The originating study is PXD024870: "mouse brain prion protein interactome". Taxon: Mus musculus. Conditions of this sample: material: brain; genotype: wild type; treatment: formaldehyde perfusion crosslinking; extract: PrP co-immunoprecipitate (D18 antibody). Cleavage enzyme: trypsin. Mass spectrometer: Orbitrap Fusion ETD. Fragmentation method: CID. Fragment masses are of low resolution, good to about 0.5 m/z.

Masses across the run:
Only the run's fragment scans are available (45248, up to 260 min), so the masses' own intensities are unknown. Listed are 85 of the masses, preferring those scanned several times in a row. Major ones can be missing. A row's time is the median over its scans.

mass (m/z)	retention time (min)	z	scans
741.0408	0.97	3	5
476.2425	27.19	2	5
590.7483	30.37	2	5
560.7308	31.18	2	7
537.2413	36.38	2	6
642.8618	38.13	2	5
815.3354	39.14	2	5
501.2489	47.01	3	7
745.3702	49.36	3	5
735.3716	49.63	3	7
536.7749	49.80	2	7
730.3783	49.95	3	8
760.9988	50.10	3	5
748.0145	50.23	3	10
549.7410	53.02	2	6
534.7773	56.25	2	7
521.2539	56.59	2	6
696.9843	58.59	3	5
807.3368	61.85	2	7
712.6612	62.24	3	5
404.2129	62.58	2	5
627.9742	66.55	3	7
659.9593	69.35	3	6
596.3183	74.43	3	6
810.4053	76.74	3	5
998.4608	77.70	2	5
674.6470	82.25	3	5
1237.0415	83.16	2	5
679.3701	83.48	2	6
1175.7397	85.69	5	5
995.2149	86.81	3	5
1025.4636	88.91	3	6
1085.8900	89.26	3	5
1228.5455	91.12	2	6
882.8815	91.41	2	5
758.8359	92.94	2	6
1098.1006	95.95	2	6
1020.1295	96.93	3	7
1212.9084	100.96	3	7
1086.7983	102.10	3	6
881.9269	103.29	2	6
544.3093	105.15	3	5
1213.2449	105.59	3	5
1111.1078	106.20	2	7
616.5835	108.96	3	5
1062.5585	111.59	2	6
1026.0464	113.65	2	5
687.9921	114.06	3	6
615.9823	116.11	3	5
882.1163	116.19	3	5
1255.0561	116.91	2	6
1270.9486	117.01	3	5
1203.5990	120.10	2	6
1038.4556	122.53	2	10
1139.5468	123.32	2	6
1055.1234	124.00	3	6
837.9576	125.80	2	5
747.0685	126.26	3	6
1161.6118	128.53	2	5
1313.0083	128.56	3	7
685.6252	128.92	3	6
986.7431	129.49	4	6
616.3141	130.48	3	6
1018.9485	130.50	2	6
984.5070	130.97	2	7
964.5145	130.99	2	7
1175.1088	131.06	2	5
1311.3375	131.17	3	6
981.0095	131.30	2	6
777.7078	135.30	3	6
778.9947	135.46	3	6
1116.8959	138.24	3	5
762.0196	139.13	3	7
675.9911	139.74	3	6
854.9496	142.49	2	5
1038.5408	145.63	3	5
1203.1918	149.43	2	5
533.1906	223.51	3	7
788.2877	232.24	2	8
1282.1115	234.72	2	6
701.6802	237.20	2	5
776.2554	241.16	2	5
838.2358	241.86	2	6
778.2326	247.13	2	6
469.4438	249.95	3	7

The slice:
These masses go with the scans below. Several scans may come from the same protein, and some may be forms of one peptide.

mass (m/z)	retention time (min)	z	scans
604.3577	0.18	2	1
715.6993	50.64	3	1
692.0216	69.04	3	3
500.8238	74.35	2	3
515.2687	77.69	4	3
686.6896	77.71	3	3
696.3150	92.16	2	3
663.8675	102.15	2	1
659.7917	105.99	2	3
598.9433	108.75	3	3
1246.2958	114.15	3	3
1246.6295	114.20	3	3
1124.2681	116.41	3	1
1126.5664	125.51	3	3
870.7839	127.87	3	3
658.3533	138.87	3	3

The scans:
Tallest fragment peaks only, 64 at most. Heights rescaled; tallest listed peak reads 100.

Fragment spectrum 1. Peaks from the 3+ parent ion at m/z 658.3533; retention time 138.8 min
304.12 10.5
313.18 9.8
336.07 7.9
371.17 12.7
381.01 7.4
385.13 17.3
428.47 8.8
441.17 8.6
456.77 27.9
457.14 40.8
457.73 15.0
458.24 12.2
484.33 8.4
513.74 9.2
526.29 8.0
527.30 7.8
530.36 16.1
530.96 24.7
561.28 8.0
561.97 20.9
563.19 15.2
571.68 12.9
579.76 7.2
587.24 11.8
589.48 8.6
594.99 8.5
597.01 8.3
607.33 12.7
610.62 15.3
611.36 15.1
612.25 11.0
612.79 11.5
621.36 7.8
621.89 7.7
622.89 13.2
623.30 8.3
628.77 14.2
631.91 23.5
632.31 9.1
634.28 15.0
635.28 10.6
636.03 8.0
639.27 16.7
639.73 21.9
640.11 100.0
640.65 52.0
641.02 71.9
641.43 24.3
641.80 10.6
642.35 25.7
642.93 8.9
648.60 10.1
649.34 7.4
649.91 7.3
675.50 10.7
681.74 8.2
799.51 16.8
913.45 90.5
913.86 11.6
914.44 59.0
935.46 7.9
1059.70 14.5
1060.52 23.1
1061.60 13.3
Explained peaks: no ion series assigned
Best hit: not identified

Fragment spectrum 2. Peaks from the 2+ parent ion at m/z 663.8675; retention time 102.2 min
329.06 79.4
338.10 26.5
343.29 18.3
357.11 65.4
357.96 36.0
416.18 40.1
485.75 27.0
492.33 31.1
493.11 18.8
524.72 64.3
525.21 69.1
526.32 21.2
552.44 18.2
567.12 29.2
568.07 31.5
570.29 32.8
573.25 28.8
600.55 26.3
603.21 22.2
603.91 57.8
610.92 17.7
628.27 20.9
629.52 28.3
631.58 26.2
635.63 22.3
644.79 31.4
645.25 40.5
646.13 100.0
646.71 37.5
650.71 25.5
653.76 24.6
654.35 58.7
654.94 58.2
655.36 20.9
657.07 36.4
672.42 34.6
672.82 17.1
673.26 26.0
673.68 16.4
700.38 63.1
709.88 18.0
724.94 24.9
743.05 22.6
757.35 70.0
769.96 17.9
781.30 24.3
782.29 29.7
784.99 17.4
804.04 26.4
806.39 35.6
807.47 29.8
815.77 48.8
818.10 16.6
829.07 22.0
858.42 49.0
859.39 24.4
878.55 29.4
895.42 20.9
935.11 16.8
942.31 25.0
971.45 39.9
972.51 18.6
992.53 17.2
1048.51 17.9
Explained peaks: y5 (603.21) | y6 (700.38) | y7 (757.35) | y8 (858.42) | y9 (971.45) | b5 (570.29) | b8 (781.30) | b3-H2O (338.10) | prec-H2O++ (654.94) | y8 isotope (859.39) | y9 isotope (972.51)
Best hit: ELLLTGPGLEER (99%)

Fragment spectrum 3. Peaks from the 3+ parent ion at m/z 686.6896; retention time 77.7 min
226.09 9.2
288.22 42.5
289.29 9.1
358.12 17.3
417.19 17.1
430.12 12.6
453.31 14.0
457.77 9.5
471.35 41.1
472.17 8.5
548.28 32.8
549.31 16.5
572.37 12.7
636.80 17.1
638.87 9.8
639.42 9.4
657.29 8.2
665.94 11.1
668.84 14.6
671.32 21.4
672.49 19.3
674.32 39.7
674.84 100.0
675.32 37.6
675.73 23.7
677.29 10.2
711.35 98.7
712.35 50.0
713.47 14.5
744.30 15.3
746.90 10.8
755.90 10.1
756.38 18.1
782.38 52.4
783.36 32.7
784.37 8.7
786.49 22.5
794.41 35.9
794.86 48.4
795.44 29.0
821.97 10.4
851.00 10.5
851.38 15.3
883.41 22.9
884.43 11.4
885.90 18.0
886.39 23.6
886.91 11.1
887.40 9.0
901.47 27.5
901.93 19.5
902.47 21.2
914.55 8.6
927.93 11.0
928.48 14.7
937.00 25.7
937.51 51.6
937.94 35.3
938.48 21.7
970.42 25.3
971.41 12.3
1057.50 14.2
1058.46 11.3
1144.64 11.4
Explained peaks: y2 (288.22) | y3 (417.19) | y4 (548.28) | y5 (711.35) | y6 (782.38) | y7 (883.41) | y8 (970.42) | y9 (1057.50) | y10 (1144.64) | y11++ (636.80) | y14++ (794.86) | y15++ (851.38) | y16++ (901.47) | y17++ (937.00) | b4 (358.12) | b5 (471.35) | b6 (572.37) | b7 (671.32) | b8 (786.49) | b9 (914.55) | b9++ (457.77) | b13++ (638.87) | b14++ (674.84) | b15++ (756.38) | b17++ (886.39) | b5-H2O (453.31) | b15-H2O++ (746.90) | b5 isotope (472.17) | y5 isotope (712.35) | y6 isotope (783.36) | y7 isotope (884.43) | y8 isotope (971.41) | y9 isotope (1058.46)
Best hit: GKATLTVDKSSSTAYMELR (98%)

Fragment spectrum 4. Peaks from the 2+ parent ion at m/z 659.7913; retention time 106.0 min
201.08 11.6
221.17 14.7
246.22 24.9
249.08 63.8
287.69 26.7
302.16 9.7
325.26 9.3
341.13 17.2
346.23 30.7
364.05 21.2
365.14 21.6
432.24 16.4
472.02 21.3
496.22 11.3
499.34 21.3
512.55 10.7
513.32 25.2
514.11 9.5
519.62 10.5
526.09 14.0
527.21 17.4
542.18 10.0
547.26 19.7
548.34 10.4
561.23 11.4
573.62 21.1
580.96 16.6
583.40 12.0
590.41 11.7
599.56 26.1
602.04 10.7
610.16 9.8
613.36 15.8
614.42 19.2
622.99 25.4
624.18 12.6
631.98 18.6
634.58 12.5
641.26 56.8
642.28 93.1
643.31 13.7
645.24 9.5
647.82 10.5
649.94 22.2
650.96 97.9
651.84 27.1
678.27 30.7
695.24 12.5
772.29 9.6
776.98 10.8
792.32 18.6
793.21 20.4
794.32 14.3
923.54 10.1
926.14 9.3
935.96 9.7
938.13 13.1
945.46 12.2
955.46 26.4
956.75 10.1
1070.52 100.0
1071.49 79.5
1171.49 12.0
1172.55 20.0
Explained peaks: y2 (246.22) | y3 (432.24) | y4 (547.26) | y5 (678.27) | y6 (792.32) | y7 (955.46) | y8 (1070.52) | y9 (1171.49) | b2 (249.08) | b3 (364.05) | b4 (527.21) | b5 (641.26) | b6 (772.29) | b9 (1172.55) | b3-H2O (346.23) | a2 (221.17) | prec-H2O++ (650.96) | y8 isotope (1071.49)
Best hit: FTDYNMDWVK (99%)

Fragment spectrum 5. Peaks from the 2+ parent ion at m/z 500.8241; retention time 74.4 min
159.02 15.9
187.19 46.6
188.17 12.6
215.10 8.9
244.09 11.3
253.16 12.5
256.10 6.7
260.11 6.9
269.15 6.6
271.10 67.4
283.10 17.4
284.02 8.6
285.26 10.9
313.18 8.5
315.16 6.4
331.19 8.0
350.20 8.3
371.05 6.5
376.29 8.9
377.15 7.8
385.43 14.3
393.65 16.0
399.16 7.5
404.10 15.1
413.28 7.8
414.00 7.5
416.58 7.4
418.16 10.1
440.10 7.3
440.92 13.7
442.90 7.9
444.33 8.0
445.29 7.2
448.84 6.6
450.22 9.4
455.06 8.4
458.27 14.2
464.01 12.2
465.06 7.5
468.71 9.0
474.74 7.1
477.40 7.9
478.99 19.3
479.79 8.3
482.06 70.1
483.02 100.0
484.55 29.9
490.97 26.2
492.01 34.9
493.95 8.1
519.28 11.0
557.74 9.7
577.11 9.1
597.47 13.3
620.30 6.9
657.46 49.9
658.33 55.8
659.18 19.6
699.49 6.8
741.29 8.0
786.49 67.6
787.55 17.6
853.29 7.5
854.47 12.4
Explained peaks: y2 (260.11) | y3 (331.19) | y4 (444.33) | y6 (658.33) | y7 (786.49) | y8++ (450.22) | b2 (215.10) | b4 (458.27) | b7 (741.29) | b8 (854.47) | y3-H2O (313.18) | b4-H2O (440.10) | a2 (187.19) | a3 (315.16) | prec-H2O++ (492.01) | y6 isotope (659.18) | y7 isotope (787.55)
Best hit: TLKDVIALK (99%)

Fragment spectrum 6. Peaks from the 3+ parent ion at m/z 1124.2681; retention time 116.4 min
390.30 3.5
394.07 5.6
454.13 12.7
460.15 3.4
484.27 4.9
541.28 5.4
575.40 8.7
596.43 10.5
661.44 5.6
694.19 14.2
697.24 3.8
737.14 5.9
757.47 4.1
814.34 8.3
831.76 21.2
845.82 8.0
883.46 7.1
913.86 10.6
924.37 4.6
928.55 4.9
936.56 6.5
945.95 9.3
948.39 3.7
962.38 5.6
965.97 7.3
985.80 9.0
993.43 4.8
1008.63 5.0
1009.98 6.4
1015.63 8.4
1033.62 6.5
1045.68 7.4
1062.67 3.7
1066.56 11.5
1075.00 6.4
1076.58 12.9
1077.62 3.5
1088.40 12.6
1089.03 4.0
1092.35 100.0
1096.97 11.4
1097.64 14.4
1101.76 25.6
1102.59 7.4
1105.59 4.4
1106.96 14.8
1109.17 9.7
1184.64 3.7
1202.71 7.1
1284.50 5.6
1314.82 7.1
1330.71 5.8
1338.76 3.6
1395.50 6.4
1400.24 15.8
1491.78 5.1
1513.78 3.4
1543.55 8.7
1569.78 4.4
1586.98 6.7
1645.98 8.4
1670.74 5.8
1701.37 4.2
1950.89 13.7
Explained peaks: y4 (390.30) | y12 (1284.50) | y28++ (1543.55) | b5 (454.13) | b6 (541.28) | b11 (1066.56) | b18++ or y27-H2O+++ (985.80)
Best hit: VALIGSPVDLTYRYDHLGDSPKILQDIASGR selected as M+1 (70%); something else (30%)

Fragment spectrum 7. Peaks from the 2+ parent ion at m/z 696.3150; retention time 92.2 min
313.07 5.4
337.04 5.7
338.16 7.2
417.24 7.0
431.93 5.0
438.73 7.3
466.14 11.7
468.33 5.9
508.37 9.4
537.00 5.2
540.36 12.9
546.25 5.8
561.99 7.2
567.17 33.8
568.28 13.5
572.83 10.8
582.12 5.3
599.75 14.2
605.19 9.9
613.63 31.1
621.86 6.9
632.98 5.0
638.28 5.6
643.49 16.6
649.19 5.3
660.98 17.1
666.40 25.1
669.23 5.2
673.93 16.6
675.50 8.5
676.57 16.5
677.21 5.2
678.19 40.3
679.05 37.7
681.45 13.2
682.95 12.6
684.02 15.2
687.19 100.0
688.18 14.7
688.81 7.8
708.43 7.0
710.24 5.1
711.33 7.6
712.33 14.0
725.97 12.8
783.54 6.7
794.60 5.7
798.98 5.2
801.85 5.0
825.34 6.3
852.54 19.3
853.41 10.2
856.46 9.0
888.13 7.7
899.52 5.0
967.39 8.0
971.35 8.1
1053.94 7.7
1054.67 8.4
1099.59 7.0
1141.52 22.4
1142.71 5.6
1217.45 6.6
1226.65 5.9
Explained peaks: y3 (466.14) | y4 (567.17) | y5 (666.40) | y6 (852.54) | y7 (967.39) | y9 (1141.52) | b5 (540.36) | b7 (825.34) | b10 (1217.45) | b6-H2O (708.43) | y8 or b9 (1054.67) | prec-H2O++ (687.19) | y4 isotope (568.28) | y6 isotope (853.41) | y9 isotope (1142.71)
Best hit: YSSSDWVTQYR (99%)

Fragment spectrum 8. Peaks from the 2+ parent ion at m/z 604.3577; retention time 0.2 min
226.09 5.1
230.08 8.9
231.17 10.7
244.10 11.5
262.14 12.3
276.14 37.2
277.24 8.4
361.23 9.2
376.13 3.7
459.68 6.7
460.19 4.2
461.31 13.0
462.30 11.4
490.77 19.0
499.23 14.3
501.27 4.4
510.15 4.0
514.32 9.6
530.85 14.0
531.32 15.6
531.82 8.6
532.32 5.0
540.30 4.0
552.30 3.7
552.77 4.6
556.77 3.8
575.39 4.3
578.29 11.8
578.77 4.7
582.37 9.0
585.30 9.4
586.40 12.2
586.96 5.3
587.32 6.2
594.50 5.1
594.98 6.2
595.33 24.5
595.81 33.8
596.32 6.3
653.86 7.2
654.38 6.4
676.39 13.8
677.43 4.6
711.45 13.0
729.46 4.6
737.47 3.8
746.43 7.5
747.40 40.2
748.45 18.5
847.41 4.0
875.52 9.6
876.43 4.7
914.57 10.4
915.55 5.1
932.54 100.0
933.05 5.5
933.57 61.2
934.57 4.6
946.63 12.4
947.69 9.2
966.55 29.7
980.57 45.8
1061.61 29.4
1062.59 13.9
Explained peaks: y2 (262.14) | y3 (361.23) | y4 (462.30) | y5 (575.39) | y6 (676.39) | y7 (747.40) | y8 (875.52) | y9 (932.54) | y10++ (530.85) | b2 (276.14) | b4 (461.31) | b5 (532.32) | b7 (746.43) | b8 (847.41) | b9 (946.63) | b10 (1061.61) | y2-H2O (244.10) | y9-H2O (914.57) | b5-H2O (514.32) | prec-H2O++ (595.81) | y6 isotope (677.43) | y7 isotope (748.45) | y8 isotope (876.43) | b9 isotope (947.69) | b10 isotope (1062.59)
Best hit: FKGKATLTVDK (99%)

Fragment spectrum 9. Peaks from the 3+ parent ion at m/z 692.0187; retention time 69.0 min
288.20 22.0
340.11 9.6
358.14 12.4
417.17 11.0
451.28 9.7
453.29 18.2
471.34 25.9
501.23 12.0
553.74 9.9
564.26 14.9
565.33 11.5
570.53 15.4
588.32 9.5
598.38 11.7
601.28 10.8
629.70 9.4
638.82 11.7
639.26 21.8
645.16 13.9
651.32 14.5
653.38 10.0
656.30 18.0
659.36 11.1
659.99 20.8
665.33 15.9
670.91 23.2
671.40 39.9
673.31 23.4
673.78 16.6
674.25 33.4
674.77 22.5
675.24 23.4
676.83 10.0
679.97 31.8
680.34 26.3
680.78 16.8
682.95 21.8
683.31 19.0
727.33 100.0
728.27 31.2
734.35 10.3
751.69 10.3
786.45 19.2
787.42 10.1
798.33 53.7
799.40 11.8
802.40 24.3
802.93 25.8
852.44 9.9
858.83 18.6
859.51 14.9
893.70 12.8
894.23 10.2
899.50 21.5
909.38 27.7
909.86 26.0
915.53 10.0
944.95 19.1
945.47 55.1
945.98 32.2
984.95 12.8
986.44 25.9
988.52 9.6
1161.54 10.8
Relative to scan 3, this peptide measures about 15.99 Da heavier. Shared peaks include scan 3's b4, b5, b7, b8, b13++, y2 and y3. Moved by the same mass, divided by the ion's charge: scan 3's b17++ to 894.23, y4 to 564.26, y5 to 727.33, y6 to 798.33, y7 to 899.50.
Explained peaks: y2 (288.20) | y3 (417.17) | y4 (564.26) | y5 (727.33) | y6 (798.33) | y7 (899.50) | y8 (986.44) | y14++ (802.40) | y15++ (858.83) | y16++ (909.38) | y17++ (944.95) | b4 (358.14) | b5 (471.34) | b7 (671.40) | b8 (786.45) | b10++ (501.23) | b12++ (588.32) | b13++ (638.82) | b14++ (674.25) | b17++ (894.23) | b5-H2O (453.29) | b7-H2O (653.38) | y5 isotope (728.27) | b8 isotope (787.42) | y6 isotope (799.40)
Best hit: GKATLTVDKSSSTAYM(ox)ELR (98%)

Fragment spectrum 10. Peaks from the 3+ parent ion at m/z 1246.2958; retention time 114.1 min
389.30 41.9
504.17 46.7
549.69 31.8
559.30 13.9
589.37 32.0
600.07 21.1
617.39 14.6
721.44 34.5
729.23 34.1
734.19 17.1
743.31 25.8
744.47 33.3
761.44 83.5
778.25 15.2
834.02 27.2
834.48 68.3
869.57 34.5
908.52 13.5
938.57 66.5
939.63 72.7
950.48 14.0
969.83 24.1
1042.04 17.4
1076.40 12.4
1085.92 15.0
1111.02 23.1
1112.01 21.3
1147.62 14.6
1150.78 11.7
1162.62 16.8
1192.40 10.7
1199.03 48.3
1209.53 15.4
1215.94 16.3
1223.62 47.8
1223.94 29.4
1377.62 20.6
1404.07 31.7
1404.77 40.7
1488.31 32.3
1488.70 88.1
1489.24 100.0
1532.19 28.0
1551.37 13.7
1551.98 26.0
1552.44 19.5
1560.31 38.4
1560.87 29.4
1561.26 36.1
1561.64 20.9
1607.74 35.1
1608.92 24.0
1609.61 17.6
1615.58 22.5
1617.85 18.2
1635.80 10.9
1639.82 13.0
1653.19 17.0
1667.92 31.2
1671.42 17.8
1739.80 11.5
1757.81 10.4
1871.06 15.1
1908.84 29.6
Explained peaks: y7 (744.47) | y9 (938.57) | y17++ (834.02) | y18++ (869.57) | y24++ (1162.62) | y30++ (1404.77) | y32++ (1489.24) | y33++ (1532.19) | y34++ (1560.87) | y36++ (1653.19) | b5 (504.17) | b6 (617.39) | b8 (761.44) | b13++ (600.07) | b20 (1757.81) | y5-NH3 (559.30) | b8-H2O (743.31) | b36-H2O++ (1607.74) | a6 (589.37) | y34-H2O++ or y16-H2O (1551.98)
Best hit: DVFAALGSPAPATGASGQ(deam)ASELAPSTADSAVPPAPAKTEK (35%); DVFAALGSPAPATGASGQASELAPSTADSAVPPAPAKTEK selected as M+1 (20%); something else (45%)

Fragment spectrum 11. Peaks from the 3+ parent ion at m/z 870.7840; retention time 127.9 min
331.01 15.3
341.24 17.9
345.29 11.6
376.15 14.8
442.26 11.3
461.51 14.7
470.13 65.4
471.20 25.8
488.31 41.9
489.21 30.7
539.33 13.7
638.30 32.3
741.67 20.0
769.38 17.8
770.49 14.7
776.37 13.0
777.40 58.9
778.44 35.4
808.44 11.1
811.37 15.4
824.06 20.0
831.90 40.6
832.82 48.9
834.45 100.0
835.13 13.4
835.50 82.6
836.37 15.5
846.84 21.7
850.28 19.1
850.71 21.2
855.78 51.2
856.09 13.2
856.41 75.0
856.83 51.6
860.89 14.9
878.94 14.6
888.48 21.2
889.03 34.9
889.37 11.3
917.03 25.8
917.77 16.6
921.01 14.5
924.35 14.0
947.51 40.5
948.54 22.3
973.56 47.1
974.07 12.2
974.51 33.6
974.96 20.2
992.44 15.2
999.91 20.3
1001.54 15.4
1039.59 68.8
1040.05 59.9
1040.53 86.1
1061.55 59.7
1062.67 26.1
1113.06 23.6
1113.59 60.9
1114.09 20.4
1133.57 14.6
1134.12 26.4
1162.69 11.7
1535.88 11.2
Explained peaks: y3 (345.29) | y7 (777.40) | y8 (834.45) | y9 (947.51) | y16++ (878.94) | b3 (376.15) | b4 (539.33) | b5 (638.30) | b14++ (831.90) | b15++ (888.48) | b16++ (917.03) | b20++ (1133.57) | y7 isotope (778.44) | y9 isotope (948.54)
Best hit: DFIYVSQDPKDQLLLGPTYATPK selected as M+1 (90%)

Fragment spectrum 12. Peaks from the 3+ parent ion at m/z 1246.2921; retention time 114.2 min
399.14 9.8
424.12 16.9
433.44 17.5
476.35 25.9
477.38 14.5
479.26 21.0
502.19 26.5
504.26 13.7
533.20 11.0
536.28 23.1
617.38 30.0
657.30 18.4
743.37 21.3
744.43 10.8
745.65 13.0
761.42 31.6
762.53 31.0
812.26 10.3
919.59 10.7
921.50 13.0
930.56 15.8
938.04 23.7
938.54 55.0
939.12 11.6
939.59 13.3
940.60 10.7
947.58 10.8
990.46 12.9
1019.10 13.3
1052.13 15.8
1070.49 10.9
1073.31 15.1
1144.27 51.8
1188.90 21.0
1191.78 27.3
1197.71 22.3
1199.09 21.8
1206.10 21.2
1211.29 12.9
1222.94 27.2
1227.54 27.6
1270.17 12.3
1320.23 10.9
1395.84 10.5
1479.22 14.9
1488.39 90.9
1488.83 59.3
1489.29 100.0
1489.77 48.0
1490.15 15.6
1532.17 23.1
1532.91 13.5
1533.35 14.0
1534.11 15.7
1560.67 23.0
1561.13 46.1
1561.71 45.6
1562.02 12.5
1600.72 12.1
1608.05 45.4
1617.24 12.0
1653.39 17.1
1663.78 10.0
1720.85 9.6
Explained peaks: y7 (744.43) | y9 (938.54) | y20++ (990.46) | y25++ (1206.10) | y27++ (1270.17) | y32++ (1488.83) | y34++ (1561.13) | b5 (504.26) | b6 (617.38) | b8 (761.42) | b34++ (1532.91) | y9-NH3 (921.50) | b8-H2O (743.37) | b33-H2O++ (1488.39) | b36-H2O++ (1608.05) | y30-H2O++ or b16-H2O (1395.84) | y35++ or b36++ (1617.24)
Best hit: DVFAALGSPAPATGASGQ(deam)ASELAPSTADSAVPPAPAKTEK (75%); something else (25%)

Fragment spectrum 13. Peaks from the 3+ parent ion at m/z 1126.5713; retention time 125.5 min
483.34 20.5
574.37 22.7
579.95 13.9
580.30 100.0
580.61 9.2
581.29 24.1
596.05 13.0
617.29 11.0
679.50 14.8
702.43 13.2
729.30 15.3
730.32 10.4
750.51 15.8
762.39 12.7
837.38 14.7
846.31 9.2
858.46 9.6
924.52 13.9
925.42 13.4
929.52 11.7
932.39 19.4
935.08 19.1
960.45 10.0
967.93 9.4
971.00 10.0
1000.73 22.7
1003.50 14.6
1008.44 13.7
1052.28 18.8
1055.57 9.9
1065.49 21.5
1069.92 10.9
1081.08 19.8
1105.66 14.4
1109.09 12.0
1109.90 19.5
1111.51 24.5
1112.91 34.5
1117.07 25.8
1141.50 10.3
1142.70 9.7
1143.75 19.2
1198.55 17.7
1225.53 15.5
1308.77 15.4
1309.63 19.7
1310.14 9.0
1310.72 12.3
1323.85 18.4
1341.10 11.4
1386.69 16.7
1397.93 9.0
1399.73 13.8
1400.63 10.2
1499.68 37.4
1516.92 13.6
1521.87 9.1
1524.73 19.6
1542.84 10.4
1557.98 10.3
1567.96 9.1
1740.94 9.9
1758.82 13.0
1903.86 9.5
Explained peaks: y5 (483.34) | y6 (580.30) | y7 (679.50) | y8 (750.51) | y9 (837.38) | y14 (1308.77) | y25++ (1141.50) | y27++ (1225.53) | b6 (617.29) | b9 (858.46) | b10 (929.52) | b13 (1198.55) | b31++ (1399.73) | y34-H2O++ (1499.68)
Best hit: DVFAALGSPAPATGASGQASELAPSTADSAVPPAPAK (90%)

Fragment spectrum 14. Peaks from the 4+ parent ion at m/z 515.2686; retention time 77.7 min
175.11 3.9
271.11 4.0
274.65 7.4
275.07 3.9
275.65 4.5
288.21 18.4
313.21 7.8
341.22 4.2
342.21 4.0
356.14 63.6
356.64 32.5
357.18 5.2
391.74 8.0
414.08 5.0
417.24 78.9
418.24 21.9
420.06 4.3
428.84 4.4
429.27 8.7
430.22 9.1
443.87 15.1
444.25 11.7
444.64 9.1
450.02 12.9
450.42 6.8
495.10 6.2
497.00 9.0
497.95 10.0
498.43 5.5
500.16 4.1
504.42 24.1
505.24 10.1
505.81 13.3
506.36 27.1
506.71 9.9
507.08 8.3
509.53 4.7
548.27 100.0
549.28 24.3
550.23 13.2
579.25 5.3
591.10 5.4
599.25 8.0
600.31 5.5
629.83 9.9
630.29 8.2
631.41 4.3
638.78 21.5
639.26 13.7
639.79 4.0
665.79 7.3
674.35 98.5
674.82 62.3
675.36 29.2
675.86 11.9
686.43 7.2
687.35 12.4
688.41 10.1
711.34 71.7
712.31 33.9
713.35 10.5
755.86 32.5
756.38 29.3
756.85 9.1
The same neutral mass as scan 3, at another charge and at about the same time. The peaks in common include scan 3's b13++, b14++, y2, y3, y4 and y5.
Explained peaks: y1 (175.11) | y2 (288.21) | y3 (417.24) | y4 (548.27) | y5 (711.34) | y5++ (356.14) | b13++ (638.78) | b14++ (674.35) | b15++ (755.86) | b15+++ (504.42) | b4-NH3 (341.22) | y3 isotope (418.24) | y4 isotope (549.28) | y5 isotope (712.31)
Best hit: GKATLTVDKSSSTAYMELR (85%); something else (15%)

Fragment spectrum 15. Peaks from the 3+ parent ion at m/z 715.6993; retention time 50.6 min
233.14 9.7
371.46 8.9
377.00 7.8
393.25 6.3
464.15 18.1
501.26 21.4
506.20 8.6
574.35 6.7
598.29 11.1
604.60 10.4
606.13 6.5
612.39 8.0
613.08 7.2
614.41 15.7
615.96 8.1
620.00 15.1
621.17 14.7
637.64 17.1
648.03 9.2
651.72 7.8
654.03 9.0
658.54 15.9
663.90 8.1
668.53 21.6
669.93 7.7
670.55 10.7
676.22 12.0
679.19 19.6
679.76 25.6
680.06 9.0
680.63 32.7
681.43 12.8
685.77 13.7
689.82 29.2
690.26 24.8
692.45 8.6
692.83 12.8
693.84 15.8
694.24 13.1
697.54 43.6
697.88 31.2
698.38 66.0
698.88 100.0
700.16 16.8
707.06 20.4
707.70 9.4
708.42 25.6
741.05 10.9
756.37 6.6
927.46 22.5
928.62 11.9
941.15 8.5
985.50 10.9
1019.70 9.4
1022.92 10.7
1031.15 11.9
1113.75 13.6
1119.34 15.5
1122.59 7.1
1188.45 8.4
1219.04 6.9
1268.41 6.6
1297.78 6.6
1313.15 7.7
Explained peaks: no ion series assigned
Best hit: no confident match

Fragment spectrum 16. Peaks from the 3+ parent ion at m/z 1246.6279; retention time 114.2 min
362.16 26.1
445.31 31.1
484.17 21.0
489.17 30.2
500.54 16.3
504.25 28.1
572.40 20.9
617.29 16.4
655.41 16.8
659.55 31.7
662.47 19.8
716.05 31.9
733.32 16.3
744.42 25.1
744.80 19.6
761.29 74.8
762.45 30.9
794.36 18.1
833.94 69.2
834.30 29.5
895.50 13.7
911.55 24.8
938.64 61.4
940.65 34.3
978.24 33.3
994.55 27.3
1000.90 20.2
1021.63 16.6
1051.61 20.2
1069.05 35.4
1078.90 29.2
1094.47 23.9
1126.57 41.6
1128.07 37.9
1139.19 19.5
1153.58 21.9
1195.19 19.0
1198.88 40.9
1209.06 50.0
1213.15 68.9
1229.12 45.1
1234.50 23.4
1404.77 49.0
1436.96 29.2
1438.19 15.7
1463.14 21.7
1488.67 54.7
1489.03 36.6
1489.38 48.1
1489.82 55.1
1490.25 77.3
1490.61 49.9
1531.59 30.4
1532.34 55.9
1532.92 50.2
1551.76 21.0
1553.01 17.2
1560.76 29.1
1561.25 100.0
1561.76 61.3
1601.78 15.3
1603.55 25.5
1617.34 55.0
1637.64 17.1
Explained peaks: y7 (744.42) | y9 (938.64) | y17++ (834.30) | y30++ (1404.77) | y32++ (1489.03) | y33++ (1532.34) | y34++ (1561.25) | y35+++ (1078.90) | b3 (362.16) | b5 (504.25) | b6 (617.29) | b8 (761.29) | b13 (1198.88) | b22++ (1000.90) | b25++ (1128.07) | b10-H2O (911.55) | y16-H2O or y34-H2O++ (1551.76) | b8 isotope (762.45)
Best hit: DVFAALGSPAPATGASGQ(deam)ASELAPSTADSAVPPAPAKTEK selected as M+1 (90%)

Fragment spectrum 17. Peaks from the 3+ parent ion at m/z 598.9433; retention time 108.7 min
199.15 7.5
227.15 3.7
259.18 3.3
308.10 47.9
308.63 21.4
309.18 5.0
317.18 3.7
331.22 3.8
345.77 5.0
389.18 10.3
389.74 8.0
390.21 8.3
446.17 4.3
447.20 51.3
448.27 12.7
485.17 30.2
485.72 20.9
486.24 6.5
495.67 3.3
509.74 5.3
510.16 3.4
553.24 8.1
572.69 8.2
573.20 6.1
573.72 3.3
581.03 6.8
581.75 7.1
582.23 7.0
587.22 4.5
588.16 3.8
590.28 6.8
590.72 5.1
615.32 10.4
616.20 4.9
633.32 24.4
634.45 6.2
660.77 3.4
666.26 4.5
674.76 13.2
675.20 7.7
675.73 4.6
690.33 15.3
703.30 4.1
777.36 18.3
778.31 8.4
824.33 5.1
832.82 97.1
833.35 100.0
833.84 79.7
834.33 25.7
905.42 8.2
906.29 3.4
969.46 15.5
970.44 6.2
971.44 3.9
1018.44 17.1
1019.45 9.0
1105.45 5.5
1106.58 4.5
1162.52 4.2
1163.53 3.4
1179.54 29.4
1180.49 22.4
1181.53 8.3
Explained peaks: y3 (389.18) | y5 (615.32) | y5++ (308.10) | y9++ (553.24) | y11++ (674.76) | b4 (446.17) | b6 (690.33) | b6++ (345.77) | b10 (1179.54) | b10++ (590.28) | b12++ (703.30) | b14++ (824.33) | b2-NH3 (227.15) | b10-NH3 (1162.52) | a3 (317.18) | y5 isotope (616.20) | b10-NH3 isotope (1163.53) | b10 isotope (1180.49)
Best hit: RSTTDETWDSPEELK selected as M+1 (35%); something else (65%)

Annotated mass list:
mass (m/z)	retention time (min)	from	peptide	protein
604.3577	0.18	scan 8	FKGKATLTVDK	Ighv1-18
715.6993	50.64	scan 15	not assigned	-
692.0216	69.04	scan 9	GKATLTVDKSSSTAYM(ox)ELR	Ighv1-18
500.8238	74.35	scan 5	TLKDVIALK	Cntnap2
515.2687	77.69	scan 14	GKATLTVDKSSSTAYMELR	Ighv1-18
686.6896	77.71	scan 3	GKATLTVDKSSSTAYMELR	Ighv1-18
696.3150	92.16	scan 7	YSSSDWVTQYR	Cntnap2
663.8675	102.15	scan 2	ELLLTGPGLEER	Lrrc47
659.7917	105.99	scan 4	FTDYNMDWVK	Ighv1-18
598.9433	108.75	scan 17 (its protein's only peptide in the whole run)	RSTTDETWDSPEELK selected as M+1 (only a guess)	Nav3, if the peptide is right (rests on one peptide)
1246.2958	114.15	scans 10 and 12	DVFAALGSPAPATGASGQ(deam)ASELAPSTADSAVPPAPAKTEK (uncertain)	a variant or close relative of Ncam1, if the peptide is right
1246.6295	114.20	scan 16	DVFAALGSPAPATGASGQ(deam)ASELAPSTADSAVPPAPAKTEK selected as M+1	a variant or close relative of Ncam1
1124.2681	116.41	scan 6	VALIGSPVDLTYRYDHLGDSPKILQDIASGR selected as M+1 (uncertain)	Ndufs1, if the peptide is right
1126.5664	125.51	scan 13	DVFAALGSPAPATGASGQASELAPSTADSAVPPAPAK	a variant or close relative of Ncam1
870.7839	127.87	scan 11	DFIYVSQDPKDQLLLGPTYATPK selected as M+1	-
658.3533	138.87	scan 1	not assigned	-

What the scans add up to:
- Scans 3, 4, 8, 9 and 14: 3 peptides of Immunoglobulin heavy variable V1-18 (Ighv1-18, A0A0A6YXN4). These scans cover residues 48-57 and 83-103 of its 117 residues.
- Scans 5 and 7: 2 peptides of Contactin-associated protein-like 2 (Cntnap2, Q9CPW0). These scans cover residues 104-114 and 207-215 of its 1332 residues.
- Scans 13 and 16: 2 peptides of Neural cell adhesion molecule 1 (Ncam1, P13595) or of its close relatives. Scans 10 and 12 may belong here too.